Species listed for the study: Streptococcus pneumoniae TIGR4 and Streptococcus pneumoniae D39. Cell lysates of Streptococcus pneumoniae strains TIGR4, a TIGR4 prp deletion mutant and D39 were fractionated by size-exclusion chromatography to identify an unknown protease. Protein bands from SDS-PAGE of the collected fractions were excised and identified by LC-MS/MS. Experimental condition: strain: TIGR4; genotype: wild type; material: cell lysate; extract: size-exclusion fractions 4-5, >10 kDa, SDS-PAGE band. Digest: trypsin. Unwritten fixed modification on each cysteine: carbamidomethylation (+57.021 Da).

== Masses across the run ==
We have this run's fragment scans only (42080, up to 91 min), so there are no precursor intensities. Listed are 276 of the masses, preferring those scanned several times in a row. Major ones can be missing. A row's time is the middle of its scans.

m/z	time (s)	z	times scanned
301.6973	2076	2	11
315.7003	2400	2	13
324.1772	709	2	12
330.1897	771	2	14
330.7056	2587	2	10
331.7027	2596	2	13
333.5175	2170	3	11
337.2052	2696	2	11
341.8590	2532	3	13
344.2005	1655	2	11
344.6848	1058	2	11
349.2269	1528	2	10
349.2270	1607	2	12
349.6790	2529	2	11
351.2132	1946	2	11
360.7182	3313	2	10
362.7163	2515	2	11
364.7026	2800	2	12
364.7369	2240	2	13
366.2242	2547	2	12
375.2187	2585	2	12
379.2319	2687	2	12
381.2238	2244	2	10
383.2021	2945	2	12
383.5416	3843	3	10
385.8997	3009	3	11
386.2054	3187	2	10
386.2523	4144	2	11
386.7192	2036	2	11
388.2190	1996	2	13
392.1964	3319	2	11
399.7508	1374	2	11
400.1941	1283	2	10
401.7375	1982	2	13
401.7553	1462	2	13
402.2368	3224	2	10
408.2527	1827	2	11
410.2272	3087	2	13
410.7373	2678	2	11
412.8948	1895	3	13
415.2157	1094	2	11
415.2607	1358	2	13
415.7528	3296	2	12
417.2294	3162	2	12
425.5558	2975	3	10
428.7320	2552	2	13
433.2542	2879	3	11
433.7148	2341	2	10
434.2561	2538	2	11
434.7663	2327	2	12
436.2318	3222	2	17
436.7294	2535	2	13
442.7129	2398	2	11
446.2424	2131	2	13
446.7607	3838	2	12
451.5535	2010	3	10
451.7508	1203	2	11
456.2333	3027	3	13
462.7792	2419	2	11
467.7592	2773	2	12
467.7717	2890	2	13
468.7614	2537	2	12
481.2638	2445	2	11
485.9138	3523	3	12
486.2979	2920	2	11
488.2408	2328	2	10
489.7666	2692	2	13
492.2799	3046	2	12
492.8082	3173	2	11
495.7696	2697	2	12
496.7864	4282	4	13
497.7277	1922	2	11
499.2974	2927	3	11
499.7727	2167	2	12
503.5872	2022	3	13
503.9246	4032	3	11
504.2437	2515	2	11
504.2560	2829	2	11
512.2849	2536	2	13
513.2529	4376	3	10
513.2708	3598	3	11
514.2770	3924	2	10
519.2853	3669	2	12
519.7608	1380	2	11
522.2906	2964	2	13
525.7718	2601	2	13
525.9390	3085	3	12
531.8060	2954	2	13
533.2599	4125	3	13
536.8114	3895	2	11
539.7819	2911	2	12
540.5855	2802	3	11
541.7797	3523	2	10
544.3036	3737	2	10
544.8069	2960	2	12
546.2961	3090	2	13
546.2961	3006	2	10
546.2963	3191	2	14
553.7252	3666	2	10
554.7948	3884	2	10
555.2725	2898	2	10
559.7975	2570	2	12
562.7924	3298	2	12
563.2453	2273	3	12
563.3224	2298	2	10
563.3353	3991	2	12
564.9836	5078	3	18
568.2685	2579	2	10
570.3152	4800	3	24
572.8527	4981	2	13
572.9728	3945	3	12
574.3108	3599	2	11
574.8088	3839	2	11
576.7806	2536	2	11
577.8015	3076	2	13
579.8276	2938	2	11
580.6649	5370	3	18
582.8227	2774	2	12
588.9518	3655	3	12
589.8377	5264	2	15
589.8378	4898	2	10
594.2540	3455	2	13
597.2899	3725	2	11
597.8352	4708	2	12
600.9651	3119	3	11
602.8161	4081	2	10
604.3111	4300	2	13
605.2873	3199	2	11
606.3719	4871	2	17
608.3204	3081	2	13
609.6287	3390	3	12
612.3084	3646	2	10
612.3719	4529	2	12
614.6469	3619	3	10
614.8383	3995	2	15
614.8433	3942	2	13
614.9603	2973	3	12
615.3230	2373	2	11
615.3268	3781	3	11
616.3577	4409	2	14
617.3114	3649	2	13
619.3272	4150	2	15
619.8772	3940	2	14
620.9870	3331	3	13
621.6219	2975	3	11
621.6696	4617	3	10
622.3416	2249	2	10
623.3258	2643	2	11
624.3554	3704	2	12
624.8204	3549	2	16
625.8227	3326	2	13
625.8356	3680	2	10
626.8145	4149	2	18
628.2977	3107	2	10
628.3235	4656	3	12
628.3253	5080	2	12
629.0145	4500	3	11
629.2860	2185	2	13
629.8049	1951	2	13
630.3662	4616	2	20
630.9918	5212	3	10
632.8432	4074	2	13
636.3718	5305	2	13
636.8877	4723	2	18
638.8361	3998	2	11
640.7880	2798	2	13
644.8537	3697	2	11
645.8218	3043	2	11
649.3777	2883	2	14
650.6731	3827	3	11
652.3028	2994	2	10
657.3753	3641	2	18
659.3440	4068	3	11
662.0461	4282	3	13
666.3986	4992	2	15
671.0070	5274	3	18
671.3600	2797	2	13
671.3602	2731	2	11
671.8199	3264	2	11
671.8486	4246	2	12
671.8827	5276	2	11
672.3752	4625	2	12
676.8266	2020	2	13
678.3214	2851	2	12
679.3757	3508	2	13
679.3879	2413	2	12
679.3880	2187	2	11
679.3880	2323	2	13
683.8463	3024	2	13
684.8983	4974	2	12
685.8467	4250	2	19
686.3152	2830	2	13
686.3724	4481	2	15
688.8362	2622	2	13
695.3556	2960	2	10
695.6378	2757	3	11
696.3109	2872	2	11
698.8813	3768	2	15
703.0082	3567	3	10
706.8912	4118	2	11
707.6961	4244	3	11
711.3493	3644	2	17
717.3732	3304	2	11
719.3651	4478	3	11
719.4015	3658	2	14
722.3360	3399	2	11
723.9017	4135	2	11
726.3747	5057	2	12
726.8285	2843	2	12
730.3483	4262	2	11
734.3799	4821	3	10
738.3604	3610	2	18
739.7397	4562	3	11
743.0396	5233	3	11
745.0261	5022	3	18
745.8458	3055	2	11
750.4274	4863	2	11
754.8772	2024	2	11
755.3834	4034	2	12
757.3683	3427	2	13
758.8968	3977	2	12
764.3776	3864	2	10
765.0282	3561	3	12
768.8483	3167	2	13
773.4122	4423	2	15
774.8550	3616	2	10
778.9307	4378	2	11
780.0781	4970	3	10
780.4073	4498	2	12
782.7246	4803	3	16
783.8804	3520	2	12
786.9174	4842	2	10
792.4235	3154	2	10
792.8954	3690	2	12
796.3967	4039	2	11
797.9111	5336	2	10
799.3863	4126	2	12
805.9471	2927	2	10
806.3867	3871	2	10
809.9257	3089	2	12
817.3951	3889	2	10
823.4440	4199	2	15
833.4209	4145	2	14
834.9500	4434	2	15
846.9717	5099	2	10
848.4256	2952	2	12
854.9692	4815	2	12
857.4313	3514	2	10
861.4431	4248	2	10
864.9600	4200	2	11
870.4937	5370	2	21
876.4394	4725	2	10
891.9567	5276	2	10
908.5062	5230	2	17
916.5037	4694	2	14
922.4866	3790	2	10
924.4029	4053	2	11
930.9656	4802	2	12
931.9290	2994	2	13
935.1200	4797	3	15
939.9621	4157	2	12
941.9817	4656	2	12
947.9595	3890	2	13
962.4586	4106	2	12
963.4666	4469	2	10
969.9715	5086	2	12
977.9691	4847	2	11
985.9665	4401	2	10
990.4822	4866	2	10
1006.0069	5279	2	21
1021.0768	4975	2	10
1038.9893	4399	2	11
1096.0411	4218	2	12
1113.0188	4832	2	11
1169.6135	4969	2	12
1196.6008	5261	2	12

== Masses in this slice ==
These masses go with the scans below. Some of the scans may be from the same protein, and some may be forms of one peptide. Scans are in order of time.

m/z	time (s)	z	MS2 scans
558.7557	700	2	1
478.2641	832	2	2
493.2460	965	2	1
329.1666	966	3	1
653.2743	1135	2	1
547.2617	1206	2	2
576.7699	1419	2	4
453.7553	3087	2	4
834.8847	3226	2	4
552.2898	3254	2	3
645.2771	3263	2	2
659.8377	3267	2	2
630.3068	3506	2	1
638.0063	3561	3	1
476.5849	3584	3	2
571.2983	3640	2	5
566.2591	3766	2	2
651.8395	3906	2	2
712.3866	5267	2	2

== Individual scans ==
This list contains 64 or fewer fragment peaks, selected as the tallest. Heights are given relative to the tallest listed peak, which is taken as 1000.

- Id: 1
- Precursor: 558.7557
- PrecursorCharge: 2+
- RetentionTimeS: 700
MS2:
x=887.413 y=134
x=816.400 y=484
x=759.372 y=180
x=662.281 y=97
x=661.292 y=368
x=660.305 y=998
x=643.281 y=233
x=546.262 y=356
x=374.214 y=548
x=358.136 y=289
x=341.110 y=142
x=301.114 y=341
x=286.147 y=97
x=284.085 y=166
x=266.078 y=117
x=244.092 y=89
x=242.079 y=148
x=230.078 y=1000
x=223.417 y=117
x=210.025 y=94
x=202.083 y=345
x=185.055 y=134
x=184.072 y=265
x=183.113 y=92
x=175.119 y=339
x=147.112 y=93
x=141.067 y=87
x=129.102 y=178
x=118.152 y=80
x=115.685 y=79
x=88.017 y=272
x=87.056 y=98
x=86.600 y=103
Best hit: NDAGVNGDAQR - firm
From: site-specific DNA-methyltransferase (adenine-specific) (hsdM, A0A0H2ZNQ8)
Identified fragments: 175.119 is y1, 374.214 is y3, 546.262 is y5, 660.305 is y6, 759.372 is y7, 816.400 is y8, 230.078 is b2, 301.114 is b3, 358.136 is b4, 286.147 is y2-NH3, 643.281 is y6-NH3, 284.085 is b3-NH3, 341.110 is b4-NH3, 87.056 is a1, 202.083 is a2, 244.092 is internal-DAG

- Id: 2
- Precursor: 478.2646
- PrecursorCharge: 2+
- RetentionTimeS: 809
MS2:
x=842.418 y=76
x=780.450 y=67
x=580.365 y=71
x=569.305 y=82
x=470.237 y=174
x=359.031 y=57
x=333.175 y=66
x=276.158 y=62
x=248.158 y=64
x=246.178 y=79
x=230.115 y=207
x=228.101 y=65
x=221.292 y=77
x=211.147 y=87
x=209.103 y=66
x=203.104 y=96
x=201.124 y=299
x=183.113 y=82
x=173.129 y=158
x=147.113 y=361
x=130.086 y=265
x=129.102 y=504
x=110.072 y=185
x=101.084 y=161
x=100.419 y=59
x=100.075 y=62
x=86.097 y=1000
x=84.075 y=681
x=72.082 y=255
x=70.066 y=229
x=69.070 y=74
Best hit: ISSVVHADK - firm
From: ABC transporter, ATP-binding/permease protein (SPD_1902, A0A0H2ZRX9)
Identified fragments: 147.113 is y1, 333.175 is y3, 470.237 is y4, 569.305 is y5, 201.124 is b2, 129.102 is y1-H2O, 130.086 is y1-NH3, 183.113 is b2-H2O, 173.129 is a2, 209.103 is internal-HA, 72.082 is immonium V, 86.097 is immonium L/I, 110.072 is immonium H

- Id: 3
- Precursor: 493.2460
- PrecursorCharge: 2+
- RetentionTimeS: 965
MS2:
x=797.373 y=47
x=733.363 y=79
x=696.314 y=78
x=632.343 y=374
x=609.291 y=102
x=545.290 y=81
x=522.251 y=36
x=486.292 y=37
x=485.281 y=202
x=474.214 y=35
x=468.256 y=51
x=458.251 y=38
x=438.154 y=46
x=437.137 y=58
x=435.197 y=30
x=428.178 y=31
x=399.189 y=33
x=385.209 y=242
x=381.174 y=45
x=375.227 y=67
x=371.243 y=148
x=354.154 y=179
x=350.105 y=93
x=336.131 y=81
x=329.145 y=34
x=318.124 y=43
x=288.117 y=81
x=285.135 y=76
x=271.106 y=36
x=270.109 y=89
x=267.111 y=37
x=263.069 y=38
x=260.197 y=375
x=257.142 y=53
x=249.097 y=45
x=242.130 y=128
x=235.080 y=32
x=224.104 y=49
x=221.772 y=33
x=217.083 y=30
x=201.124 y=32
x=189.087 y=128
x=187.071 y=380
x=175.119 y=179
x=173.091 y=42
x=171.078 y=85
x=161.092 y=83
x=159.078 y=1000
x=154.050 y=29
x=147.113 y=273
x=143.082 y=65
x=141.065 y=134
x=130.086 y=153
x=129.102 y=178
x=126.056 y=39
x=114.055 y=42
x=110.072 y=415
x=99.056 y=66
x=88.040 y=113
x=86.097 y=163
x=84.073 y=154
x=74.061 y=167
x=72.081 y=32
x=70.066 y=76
Best hit: SEHFNPVR - firm
From: site-specific DNA-methyltransferase (adenine-specific) (hsdM, A0A0H2ZNQ8)
Identified fragments: 175.119 is y1, 371.243 is y3, 485.281 is y4, 632.343 is y5, 385.209 is y6++, 217.083 is b2, 468.256 is y4-NH3, 336.131 is b3-H2O, 189.087 is a2, 70.066 is immonium P, 72.081 is immonium V, 110.072 is immonium H

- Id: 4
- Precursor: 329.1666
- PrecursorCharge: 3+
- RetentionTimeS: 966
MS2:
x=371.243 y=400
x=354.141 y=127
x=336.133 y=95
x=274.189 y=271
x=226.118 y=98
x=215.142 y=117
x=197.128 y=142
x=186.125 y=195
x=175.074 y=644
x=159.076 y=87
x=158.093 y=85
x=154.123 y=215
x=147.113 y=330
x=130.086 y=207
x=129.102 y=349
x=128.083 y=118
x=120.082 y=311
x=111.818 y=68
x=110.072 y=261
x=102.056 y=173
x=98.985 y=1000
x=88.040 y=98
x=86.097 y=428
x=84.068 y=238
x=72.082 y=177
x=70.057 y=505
Best hit: SEHFNPVR - good
From: site-specific DNA-methyltransferase (adenine-specific) (hsdM, A0A0H2ZNQ8)
Identified fragments: 274.189 is y2, 371.243 is y3, 186.125 is y3++, 354.141 is b3, 158.093 is y1-NH3, 336.133 is b3-H2O, 72.082 is immonium V, 102.056 is immonium E, 110.072 is immonium H, 120.082 is immonium F

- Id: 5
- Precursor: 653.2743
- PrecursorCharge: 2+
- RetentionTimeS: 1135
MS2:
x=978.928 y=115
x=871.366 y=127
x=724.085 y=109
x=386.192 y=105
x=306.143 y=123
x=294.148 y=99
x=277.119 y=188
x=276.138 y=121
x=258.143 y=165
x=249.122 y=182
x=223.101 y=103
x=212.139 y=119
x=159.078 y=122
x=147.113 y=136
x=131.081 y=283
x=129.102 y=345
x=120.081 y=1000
Best hit: SAFEDANNYM[Oxidation]K - firm
From: site-specific DNA-methyltransferase (adenine-specific) (hsdM, A0A0H2ZNQ8)
Identified fragments: 147.113 is y1, 294.148 is y2, 871.366 is y7, 159.078 is b2, 306.143 is b3, 129.102 is y1-H2O, 276.138 is y2-H2O, 277.119 is y2-NH3, 131.081 is a2, 120.081 is immonium F

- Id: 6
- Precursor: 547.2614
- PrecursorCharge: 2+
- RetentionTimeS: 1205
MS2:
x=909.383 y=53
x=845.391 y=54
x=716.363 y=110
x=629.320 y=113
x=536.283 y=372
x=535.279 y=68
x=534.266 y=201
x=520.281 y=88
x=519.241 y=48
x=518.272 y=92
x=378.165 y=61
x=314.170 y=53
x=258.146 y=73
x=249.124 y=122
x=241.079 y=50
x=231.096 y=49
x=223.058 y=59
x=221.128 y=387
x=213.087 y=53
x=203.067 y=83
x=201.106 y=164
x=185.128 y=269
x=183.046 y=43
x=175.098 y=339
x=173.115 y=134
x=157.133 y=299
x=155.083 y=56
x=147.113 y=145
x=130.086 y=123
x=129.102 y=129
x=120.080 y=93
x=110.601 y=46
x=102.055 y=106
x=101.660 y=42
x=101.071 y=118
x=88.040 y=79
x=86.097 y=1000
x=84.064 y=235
Best hit: TFESPVEER - good
From: ABC transporter, ATP-binding/permease protein (SPD_1902, A0A0H2ZRX9)
Identified fragments: 629.320 is y5, 716.363 is y6, 845.391 is y7, 249.124 is b2, 378.165 is b3, 221.128 is a2, 102.055 is immonium E, 120.080 is immonium F

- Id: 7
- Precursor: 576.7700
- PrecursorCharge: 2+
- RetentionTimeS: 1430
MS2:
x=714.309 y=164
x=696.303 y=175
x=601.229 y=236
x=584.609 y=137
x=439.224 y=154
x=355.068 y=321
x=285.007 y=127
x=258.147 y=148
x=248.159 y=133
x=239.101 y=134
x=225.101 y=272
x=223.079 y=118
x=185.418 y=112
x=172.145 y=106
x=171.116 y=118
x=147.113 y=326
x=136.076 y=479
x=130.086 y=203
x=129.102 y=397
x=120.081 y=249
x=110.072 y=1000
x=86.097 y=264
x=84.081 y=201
Best hit: HSFNDIYEK - firm
From: site-specific DNA-methyltransferase (adenine-specific) (hsdM, A0A0H2ZNQ8)
Identified fragments: 147.113 is y1, 439.224 is y3, 225.101 is b2, 601.229 is b5, 714.309 is b6, 129.102 is y1-H2O, 130.086 is y1-NH3, 258.147 is y2-H2O, 696.303 is b6-H2O, 84.081 is immonium K-NH3, 86.097 is immonium L/I, 110.072 is immonium H, 120.081 is immonium F, 136.076 is immonium Y

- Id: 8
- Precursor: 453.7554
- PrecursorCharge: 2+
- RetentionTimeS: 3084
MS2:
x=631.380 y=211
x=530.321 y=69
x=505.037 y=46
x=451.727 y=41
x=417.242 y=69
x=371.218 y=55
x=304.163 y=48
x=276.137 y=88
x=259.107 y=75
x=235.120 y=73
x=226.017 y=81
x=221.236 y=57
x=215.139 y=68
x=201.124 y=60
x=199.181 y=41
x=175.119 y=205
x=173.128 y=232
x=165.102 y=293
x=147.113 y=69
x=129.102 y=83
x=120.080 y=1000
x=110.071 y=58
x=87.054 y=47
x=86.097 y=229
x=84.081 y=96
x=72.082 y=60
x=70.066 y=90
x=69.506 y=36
Best hit: FQTLLER - firm
From: ABC transporter, ATP-binding/permease protein (SPD_1902, A0A0H2ZRX9)
Identified fragments: 175.119 is y1, 304.163 is y2, 417.242 is y3, 530.321 is y4, 631.380 is y5, 276.137 is b2, 371.218 is y6-H2O++, 259.107 is b2-NH3, 215.139 is internal-TL, 86.097 is immonium L/I, 120.080 is immonium F

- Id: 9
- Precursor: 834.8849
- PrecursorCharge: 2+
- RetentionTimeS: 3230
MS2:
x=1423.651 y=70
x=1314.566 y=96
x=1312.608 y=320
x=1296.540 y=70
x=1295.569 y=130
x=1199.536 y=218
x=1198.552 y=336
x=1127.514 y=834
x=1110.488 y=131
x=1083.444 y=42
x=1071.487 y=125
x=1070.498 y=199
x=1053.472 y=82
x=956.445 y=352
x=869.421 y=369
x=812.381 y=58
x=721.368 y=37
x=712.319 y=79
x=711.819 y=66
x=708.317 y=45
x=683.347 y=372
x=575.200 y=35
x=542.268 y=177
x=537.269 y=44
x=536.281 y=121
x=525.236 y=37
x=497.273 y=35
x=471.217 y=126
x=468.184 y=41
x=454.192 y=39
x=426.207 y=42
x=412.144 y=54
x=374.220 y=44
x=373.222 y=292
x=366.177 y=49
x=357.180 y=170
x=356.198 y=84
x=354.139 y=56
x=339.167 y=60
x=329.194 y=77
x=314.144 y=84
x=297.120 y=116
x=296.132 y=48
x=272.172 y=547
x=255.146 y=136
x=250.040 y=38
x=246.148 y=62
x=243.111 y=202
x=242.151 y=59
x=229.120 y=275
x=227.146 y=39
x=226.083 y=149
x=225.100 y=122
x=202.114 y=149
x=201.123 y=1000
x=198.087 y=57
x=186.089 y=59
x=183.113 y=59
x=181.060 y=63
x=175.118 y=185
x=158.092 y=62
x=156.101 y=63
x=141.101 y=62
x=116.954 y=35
Best hit: DIQNAGNSGEFYTPR - firm
From: site-specific DNA-methyltransferase (adenine-specific) (hsdM, A0A0H2ZNQ8)
Identified fragments: 175.118 is y1, 272.172 is y2, 373.222 is y3, 536.281 is y4, 683.347 is y5, 812.381 is y6, 869.421 is y7, 956.445 is y8, 1070.498 is y9, 1127.514 is y10, 1198.552 is y11, 1312.608 is y12, 229.120 is b2, 357.180 is b3, 471.217 is b4, 1296.540 is b12, 158.092 is y1-NH3, 255.146 is y2-NH3, 356.198 is y3-NH3, 426.207 is y7-H2O++, 1053.472 is y9-NH3, 1110.488 is y10-NH3, 1295.569 is y12-NH3, 1423.651 is y13-NH3, 711.819 is y13-H2O++, 712.319 is y13-NH3++, 339.167 is b3-H2O, 454.192 is b4-NH3, 525.236 is b5-NH3, 201.123 is a2, 186.089 is internal-NA, 242.151 is internal-IQ, 243.111 is internal-QN, 314.144 is internal-QNA

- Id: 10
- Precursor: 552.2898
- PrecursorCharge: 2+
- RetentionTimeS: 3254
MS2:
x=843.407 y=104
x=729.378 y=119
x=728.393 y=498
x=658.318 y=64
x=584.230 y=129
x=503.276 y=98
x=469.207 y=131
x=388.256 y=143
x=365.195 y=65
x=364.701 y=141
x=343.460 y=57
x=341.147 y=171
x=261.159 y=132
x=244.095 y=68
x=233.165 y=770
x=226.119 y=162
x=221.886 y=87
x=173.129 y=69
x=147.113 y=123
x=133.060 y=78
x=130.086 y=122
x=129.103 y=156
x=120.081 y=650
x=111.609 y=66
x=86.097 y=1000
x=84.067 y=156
Best hit: LFDPQDGAIK - firm
From: ABC transporter, ATP-binding/permease protein (SPD_1902, A0A0H2ZRX9)
Identified fragments: 147.113 is y1, 388.256 is y4, 503.276 is y5, 728.393 is y7, 364.701 is y7++, 843.407 is y8, 261.159 is b2, 129.103 is y1-H2O, 130.086 is y1-NH3, 233.165 is a2, 226.119 is internal-PQ, 341.147 is internal-DPQ, 86.097 is immonium L/I, 120.081 is immonium F

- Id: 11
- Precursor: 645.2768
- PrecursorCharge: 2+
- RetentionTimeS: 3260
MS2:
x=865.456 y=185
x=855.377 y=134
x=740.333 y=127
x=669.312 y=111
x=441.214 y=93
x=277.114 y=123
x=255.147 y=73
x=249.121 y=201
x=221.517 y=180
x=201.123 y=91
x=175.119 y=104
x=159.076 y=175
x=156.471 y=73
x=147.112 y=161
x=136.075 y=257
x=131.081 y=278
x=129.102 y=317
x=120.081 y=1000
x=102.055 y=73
Compared with scan 5, this peptide measures about 16.00 Da lighter. Shared peaks include scan 5's b2 and y1. Shifted by that mass: that scan's y7 to 855.377.
Best hit: SAFEDANNYMK - firm
From: site-specific DNA-methyltransferase (adenine-specific) (hsdM, A0A0H2ZNQ8)
Identified fragments: 147.112 is y1, 441.214 is y3, 669.312 is y5, 740.333 is y6, 855.377 is y7, 159.076 is b2, 129.102 is y1-H2O, 131.081 is a2, 102.055 is immonium E, 120.081 is immonium F, 136.075 is immonium Y

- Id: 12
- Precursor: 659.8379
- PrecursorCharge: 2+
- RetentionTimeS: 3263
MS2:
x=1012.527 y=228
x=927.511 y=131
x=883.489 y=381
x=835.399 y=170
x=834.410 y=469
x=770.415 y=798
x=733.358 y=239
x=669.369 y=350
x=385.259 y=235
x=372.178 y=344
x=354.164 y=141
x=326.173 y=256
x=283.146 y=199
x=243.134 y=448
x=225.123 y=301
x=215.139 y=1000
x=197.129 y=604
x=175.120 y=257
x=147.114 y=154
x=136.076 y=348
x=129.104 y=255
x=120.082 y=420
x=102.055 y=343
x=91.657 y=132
Best hit: ELEITSNM[Oxidation]PIR - firm
From: site-specific DNA-methyltransferase (adenine-specific) (hsdM, A0A0H2ZNQ8)
Identified fragments: 175.120 is y1, 385.259 is y3, 733.358 is y6, 834.410 is y7, 243.134 is b2, 372.178 is b3, 669.369 is y6-CH4SO, 770.415 is y7-CH4SO, 225.123 is b2-H2O, 354.164 is b3-H2O, 102.055 is a1, 215.139 is a2

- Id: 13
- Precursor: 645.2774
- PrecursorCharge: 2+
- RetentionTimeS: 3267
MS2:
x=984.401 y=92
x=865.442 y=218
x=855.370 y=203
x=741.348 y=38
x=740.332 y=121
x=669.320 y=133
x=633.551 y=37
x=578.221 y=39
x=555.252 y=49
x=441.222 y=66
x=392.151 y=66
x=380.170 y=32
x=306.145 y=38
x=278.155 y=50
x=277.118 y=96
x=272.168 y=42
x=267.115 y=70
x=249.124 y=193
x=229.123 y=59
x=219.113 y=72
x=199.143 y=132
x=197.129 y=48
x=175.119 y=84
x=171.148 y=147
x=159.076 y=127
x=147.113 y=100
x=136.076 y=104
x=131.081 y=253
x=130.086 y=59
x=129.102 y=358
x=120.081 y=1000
Same precursor as scan 11 and at about the same time. Recurring here: that scan's b2, y1, y3, y6 and y7.
Best hit: SAFEDANNYMK - firm
From: site-specific DNA-methyltransferase (adenine-specific) (hsdM, A0A0H2ZNQ8)
Identified fragments: 147.113 is y1, 278.155 is y2, 441.222 is y3, 555.252 is y4, 740.332 is y6, 855.370 is y7, 984.401 is y8, 159.076 is b2, 306.145 is b3, 129.102 is y1-H2O, 130.086 is y1-NH3, 131.081 is a2, 219.113 is internal-AF, 249.124 is internal-FE-CO, 277.118 is internal-FE, 120.081 is immonium F, 136.076 is immonium Y

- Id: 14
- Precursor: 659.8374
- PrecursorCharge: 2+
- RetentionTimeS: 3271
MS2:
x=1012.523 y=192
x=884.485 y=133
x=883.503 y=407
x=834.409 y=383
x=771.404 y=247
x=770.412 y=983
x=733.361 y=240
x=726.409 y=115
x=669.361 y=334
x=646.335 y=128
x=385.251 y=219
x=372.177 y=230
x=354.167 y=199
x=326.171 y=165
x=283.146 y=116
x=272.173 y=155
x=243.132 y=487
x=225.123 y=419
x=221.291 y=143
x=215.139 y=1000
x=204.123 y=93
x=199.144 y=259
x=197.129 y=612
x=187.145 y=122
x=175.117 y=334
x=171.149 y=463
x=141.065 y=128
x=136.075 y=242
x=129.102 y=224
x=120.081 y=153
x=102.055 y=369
Same precursor as scan 12 and at about the same time. The peaks in common include that scan's b2, b3, y1, y3, y6 and y7.
Best hit: ELEITSNM[Oxidation]PIR - firm
From: site-specific DNA-methyltransferase (adenine-specific) (hsdM, A0A0H2ZNQ8)
Identified fragments: 175.117 is y1, 385.251 is y3, 646.335 is y5, 733.361 is y6, 834.409 is y7, 243.132 is b2, 372.177 is b3, 669.361 is y6-CH4SO, 770.412 is y7-CH4SO, 225.123 is b2-H2O, 354.167 is b3-H2O, 102.055 is a1, 215.139 is a2

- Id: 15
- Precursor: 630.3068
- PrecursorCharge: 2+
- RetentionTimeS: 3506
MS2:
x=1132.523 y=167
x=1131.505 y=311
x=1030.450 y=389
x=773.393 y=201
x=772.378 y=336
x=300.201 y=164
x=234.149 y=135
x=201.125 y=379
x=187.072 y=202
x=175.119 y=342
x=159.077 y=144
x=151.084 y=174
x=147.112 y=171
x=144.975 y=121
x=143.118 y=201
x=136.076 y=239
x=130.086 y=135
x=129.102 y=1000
Best hit: KTEETWFYR - firm
From: site-specific DNA-methyltransferase (adenine-specific) (hsdM, A0A0H2ZNQ8)
Identified fragments: 175.119 is y1, 772.378 is y5, 1030.450 is y7, 1131.505 is y8, 136.076 is immonium Y

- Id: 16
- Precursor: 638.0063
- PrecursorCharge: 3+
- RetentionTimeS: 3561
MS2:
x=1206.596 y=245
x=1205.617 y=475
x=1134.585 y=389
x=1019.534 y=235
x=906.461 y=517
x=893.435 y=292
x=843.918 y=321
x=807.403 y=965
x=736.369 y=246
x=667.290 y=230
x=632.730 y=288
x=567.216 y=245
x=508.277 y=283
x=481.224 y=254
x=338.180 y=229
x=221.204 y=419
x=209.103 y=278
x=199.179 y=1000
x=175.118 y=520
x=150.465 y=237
Best hit: LIGQGTHADLVANNAVYR - good
From: ABC transporter, ATP-binding/permease protein (SPD_1902, A0A0H2ZRX9)
Identified fragments: 175.118 is y1, 338.180 is y2, 736.369 is y6, 807.403 is y7, 1134.585 is y10, 1205.617 is y11, 893.435 is b9, 199.179 is a2, 209.103 is internal-HA

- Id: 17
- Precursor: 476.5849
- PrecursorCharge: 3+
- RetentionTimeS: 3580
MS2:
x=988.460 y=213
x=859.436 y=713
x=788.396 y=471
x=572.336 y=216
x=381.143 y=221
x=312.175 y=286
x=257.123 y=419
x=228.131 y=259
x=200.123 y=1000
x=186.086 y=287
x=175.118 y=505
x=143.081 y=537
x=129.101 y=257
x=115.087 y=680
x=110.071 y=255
Best hit: AANIAQASEFIHR - firm
From: ABC transporter, ATP-binding/permease protein (SPD_1902, A0A0H2ZRX9)
Identified fragments: 175.118 is y1, 312.175 is y2, 572.336 is y4, 788.396 is y6, 859.436 is y7, 143.081 is b2, 257.123 is b3, 115.087 is a2, 186.086 is internal-AN, 228.131 is internal-NI, 110.071 is immonium H

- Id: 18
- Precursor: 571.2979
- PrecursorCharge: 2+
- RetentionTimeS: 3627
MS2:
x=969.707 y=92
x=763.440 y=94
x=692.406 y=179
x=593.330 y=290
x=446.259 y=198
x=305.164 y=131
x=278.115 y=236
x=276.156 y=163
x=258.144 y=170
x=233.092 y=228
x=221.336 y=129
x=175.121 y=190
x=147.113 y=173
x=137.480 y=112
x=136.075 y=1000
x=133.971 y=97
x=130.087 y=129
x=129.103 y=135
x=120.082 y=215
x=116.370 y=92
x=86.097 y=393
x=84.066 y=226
Best hit: YNTAVFGIEK - firm
From: site-specific DNA-methyltransferase (adenine-specific) (hsdM, A0A0H2ZNQ8)
Identified fragments: 147.113 is y1, 276.156 is y2, 446.259 is y4, 593.330 is y5, 692.406 is y6, 763.440 is y7, 278.115 is b2, 129.103 is y1-H2O, 130.087 is y1-NH3, 258.144 is y2-H2O, 86.097 is immonium L/I, 120.082 is immonium F, 136.075 is immonium Y

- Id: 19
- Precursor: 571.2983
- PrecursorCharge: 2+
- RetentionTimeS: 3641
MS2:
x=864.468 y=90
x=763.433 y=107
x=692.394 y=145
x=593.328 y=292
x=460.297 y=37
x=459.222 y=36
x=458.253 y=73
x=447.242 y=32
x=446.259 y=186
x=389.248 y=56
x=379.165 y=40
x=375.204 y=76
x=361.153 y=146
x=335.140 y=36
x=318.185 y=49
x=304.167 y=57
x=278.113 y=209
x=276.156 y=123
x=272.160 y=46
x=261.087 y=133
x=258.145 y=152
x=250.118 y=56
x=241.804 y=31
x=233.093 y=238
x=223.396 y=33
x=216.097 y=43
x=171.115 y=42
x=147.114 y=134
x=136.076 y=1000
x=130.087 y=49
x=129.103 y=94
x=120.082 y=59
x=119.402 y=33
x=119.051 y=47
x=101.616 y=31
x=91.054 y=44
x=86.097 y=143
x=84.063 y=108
Same precursor as scan 18 and at about the same time. Recurring here: scan 18's b2, y1, y2, y4, y5, y6 and y7.
Best hit: YNTAVFGIEK - firm
From: site-specific DNA-methyltransferase (adenine-specific) (hsdM, A0A0H2ZNQ8)
Identified fragments: 147.114 is y1, 276.156 is y2, 446.259 is y4, 593.328 is y5, 692.394 is y6, 763.433 is y7, 864.468 is y8, 278.113 is b2, 379.165 is b3, 129.103 is y1-H2O, 130.087 is y1-NH3, 258.145 is y2-H2O, 261.087 is b2-NH3, 361.153 is b3-H2O, 250.118 is a2, 216.097 is internal-NT, 272.160 is internal-TAV, 304.167 is internal-VFG, 375.204 is internal-AVFG, 86.097 is immonium L/I, 120.082 is immonium F, 136.076 is immonium Y

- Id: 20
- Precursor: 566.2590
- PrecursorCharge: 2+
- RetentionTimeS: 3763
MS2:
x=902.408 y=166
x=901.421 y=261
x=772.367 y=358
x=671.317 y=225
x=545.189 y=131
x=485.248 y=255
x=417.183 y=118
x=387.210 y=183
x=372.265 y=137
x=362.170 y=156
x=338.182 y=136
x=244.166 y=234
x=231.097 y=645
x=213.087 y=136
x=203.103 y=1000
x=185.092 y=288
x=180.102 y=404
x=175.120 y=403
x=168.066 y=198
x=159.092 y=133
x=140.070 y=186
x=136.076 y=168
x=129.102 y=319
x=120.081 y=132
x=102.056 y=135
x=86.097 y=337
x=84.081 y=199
Best hit: TEETWFYR - firm
From: site-specific DNA-methyltransferase (adenine-specific) (hsdM, A0A0H2ZNQ8)
Identified fragments: 175.120 is y1, 338.182 is y2, 485.248 is y3, 671.317 is y4, 772.367 is y5, 901.421 is y6, 231.097 is b2, 213.087 is b2-H2O, 203.103 is a2, 102.056 is immonium E, 120.081 is immonium F, 136.076 is immonium Y, 159.092 is immonium W

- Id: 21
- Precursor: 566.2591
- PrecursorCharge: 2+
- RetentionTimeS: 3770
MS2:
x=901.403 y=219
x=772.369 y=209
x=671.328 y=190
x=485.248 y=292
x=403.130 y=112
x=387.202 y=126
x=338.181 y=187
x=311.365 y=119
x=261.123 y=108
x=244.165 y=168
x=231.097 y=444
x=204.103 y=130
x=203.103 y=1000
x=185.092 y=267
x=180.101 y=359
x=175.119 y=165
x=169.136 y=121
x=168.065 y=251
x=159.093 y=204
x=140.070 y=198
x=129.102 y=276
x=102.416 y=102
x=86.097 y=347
The same precursor as scan 20 and at about the same time. The peaks in common include that scan's b2, y1, y2, y3, y4, y5 and y6.
Best hit: TEETWFYR - firm
From: site-specific DNA-methyltransferase (adenine-specific) (hsdM, A0A0H2ZNQ8)
Identified fragments: 175.119 is y1, 338.181 is y2, 485.248 is y3, 671.328 is y4, 772.369 is y5, 901.403 is y6, 231.097 is b2, 203.103 is a2, 159.093 is immonium W

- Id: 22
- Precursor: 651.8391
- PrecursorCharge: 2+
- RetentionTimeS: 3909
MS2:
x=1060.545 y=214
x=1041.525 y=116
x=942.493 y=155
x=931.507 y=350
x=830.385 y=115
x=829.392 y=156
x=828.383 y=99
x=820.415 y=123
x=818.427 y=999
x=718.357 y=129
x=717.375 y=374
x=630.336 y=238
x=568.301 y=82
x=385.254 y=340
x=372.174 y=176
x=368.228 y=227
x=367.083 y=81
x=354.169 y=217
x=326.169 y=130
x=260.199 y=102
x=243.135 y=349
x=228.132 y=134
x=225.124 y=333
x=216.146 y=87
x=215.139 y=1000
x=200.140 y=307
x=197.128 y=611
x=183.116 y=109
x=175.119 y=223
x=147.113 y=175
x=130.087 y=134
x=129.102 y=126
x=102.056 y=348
Compared with scan 14, this peptide measures about 16.00 Da lighter. Shared peaks include scan 14's b2, b3, y1 and y3. Moved by the same mass: that scan's y5 to 630.336, y6 to 717.375, y7 to 818.427.
Best hit: ELEITSNMPIR - firm
From: site-specific DNA-methyltransferase (adenine-specific) (hsdM, A0A0H2ZNQ8)
Identified fragments: 175.119 is y1, 385.254 is y3, 630.336 is y5, 717.375 is y6, 818.427 is y7, 931.507 is y8, 1060.545 is y9, 243.135 is b2, 372.174 is b3, 368.228 is y3-NH3, 225.124 is b2-H2O, 354.169 is b3-H2O, 568.301 is b5-H2O, 102.056 is a1, 215.139 is a2

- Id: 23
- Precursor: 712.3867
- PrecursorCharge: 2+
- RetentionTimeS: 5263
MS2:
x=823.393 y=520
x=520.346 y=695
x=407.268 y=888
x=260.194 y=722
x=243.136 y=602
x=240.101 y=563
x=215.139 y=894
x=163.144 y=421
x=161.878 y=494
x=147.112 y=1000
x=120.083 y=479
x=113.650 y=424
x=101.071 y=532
Best hit: IEQM[Oxidation]SWLLFLK - firm
From: site-specific DNA-methyltransferase (adenine-specific) (hsdM, A0A0H2ZNQ8)
Identified fragments: 147.112 is y1, 260.194 is y2, 407.268 is y3, 520.346 is y4, 243.136 is b2, 215.139 is a2, 101.071 is immonium Q, 120.083 is immonium F

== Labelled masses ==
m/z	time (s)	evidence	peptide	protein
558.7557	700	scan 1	NDAGVNGDAQR	hsdM
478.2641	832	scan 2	ISSVVHADK	ABC transporter, ATP-binding/permease protein (A0A0H2ZRX9)
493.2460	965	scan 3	SEHFNPVR	hsdM
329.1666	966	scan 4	SEHFNPVR	hsdM
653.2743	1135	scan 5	SAFEDANNYM[Oxidation]K	hsdM
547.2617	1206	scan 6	TFESPVEER	ABC transporter, ATP-binding/permease protein (A0A0H2ZRX9)
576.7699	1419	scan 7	HSFNDIYEK	hsdM
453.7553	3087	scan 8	FQTLLER	ABC transporter, ATP-binding/permease protein (A0A0H2ZRX9)
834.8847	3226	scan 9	DIQNAGNSGEFYTPR	hsdM
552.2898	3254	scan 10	LFDPQDGAIK	ABC transporter, ATP-binding/permease protein (A0A0H2ZRX9)
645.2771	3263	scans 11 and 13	SAFEDANNYMK	hsdM
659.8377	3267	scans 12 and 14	ELEITSNM[Oxidation]PIR	hsdM
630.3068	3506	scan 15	KTEETWFYR	hsdM
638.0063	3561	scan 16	LIGQGTHADLVANNAVYR	ABC transporter, ATP-binding/permease protein (A0A0H2ZRX9)
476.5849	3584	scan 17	AANIAQASEFIHR	ABC transporter, ATP-binding/permease protein (A0A0H2ZRX9)
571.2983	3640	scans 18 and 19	YNTAVFGIEK	hsdM
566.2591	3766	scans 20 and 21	TEETWFYR	hsdM
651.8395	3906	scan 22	ELEITSNMPIR	hsdM
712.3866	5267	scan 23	IEQM[Oxidation]SWLLFLK	hsdM

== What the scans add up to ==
- Scans 1, 3, 4, 5, 7, 9, 11, 12, 13, 14, 15, 18, 19, 20, 21, 22 and 23: 10 peptides of site-specific DNA-methyltransferase (adenine-specific) (hsdM, A0A0H2ZNQ8). These scans cover residues 16-37, 95-105, 111-121, 145-153, 157-171, 220-229, 375-383 and 401-408 of its 487 residues.
- Scans 2, 6, 8, 10, 16 and 17: 6 peptides of ABC transporter, ATP-binding/permease protein (SPD_1902, A0A0H2ZRX9). These scans cover residues 181-187, 377-386, 437-449, 453-461, 523-531 and 540-557 of its 564 residues.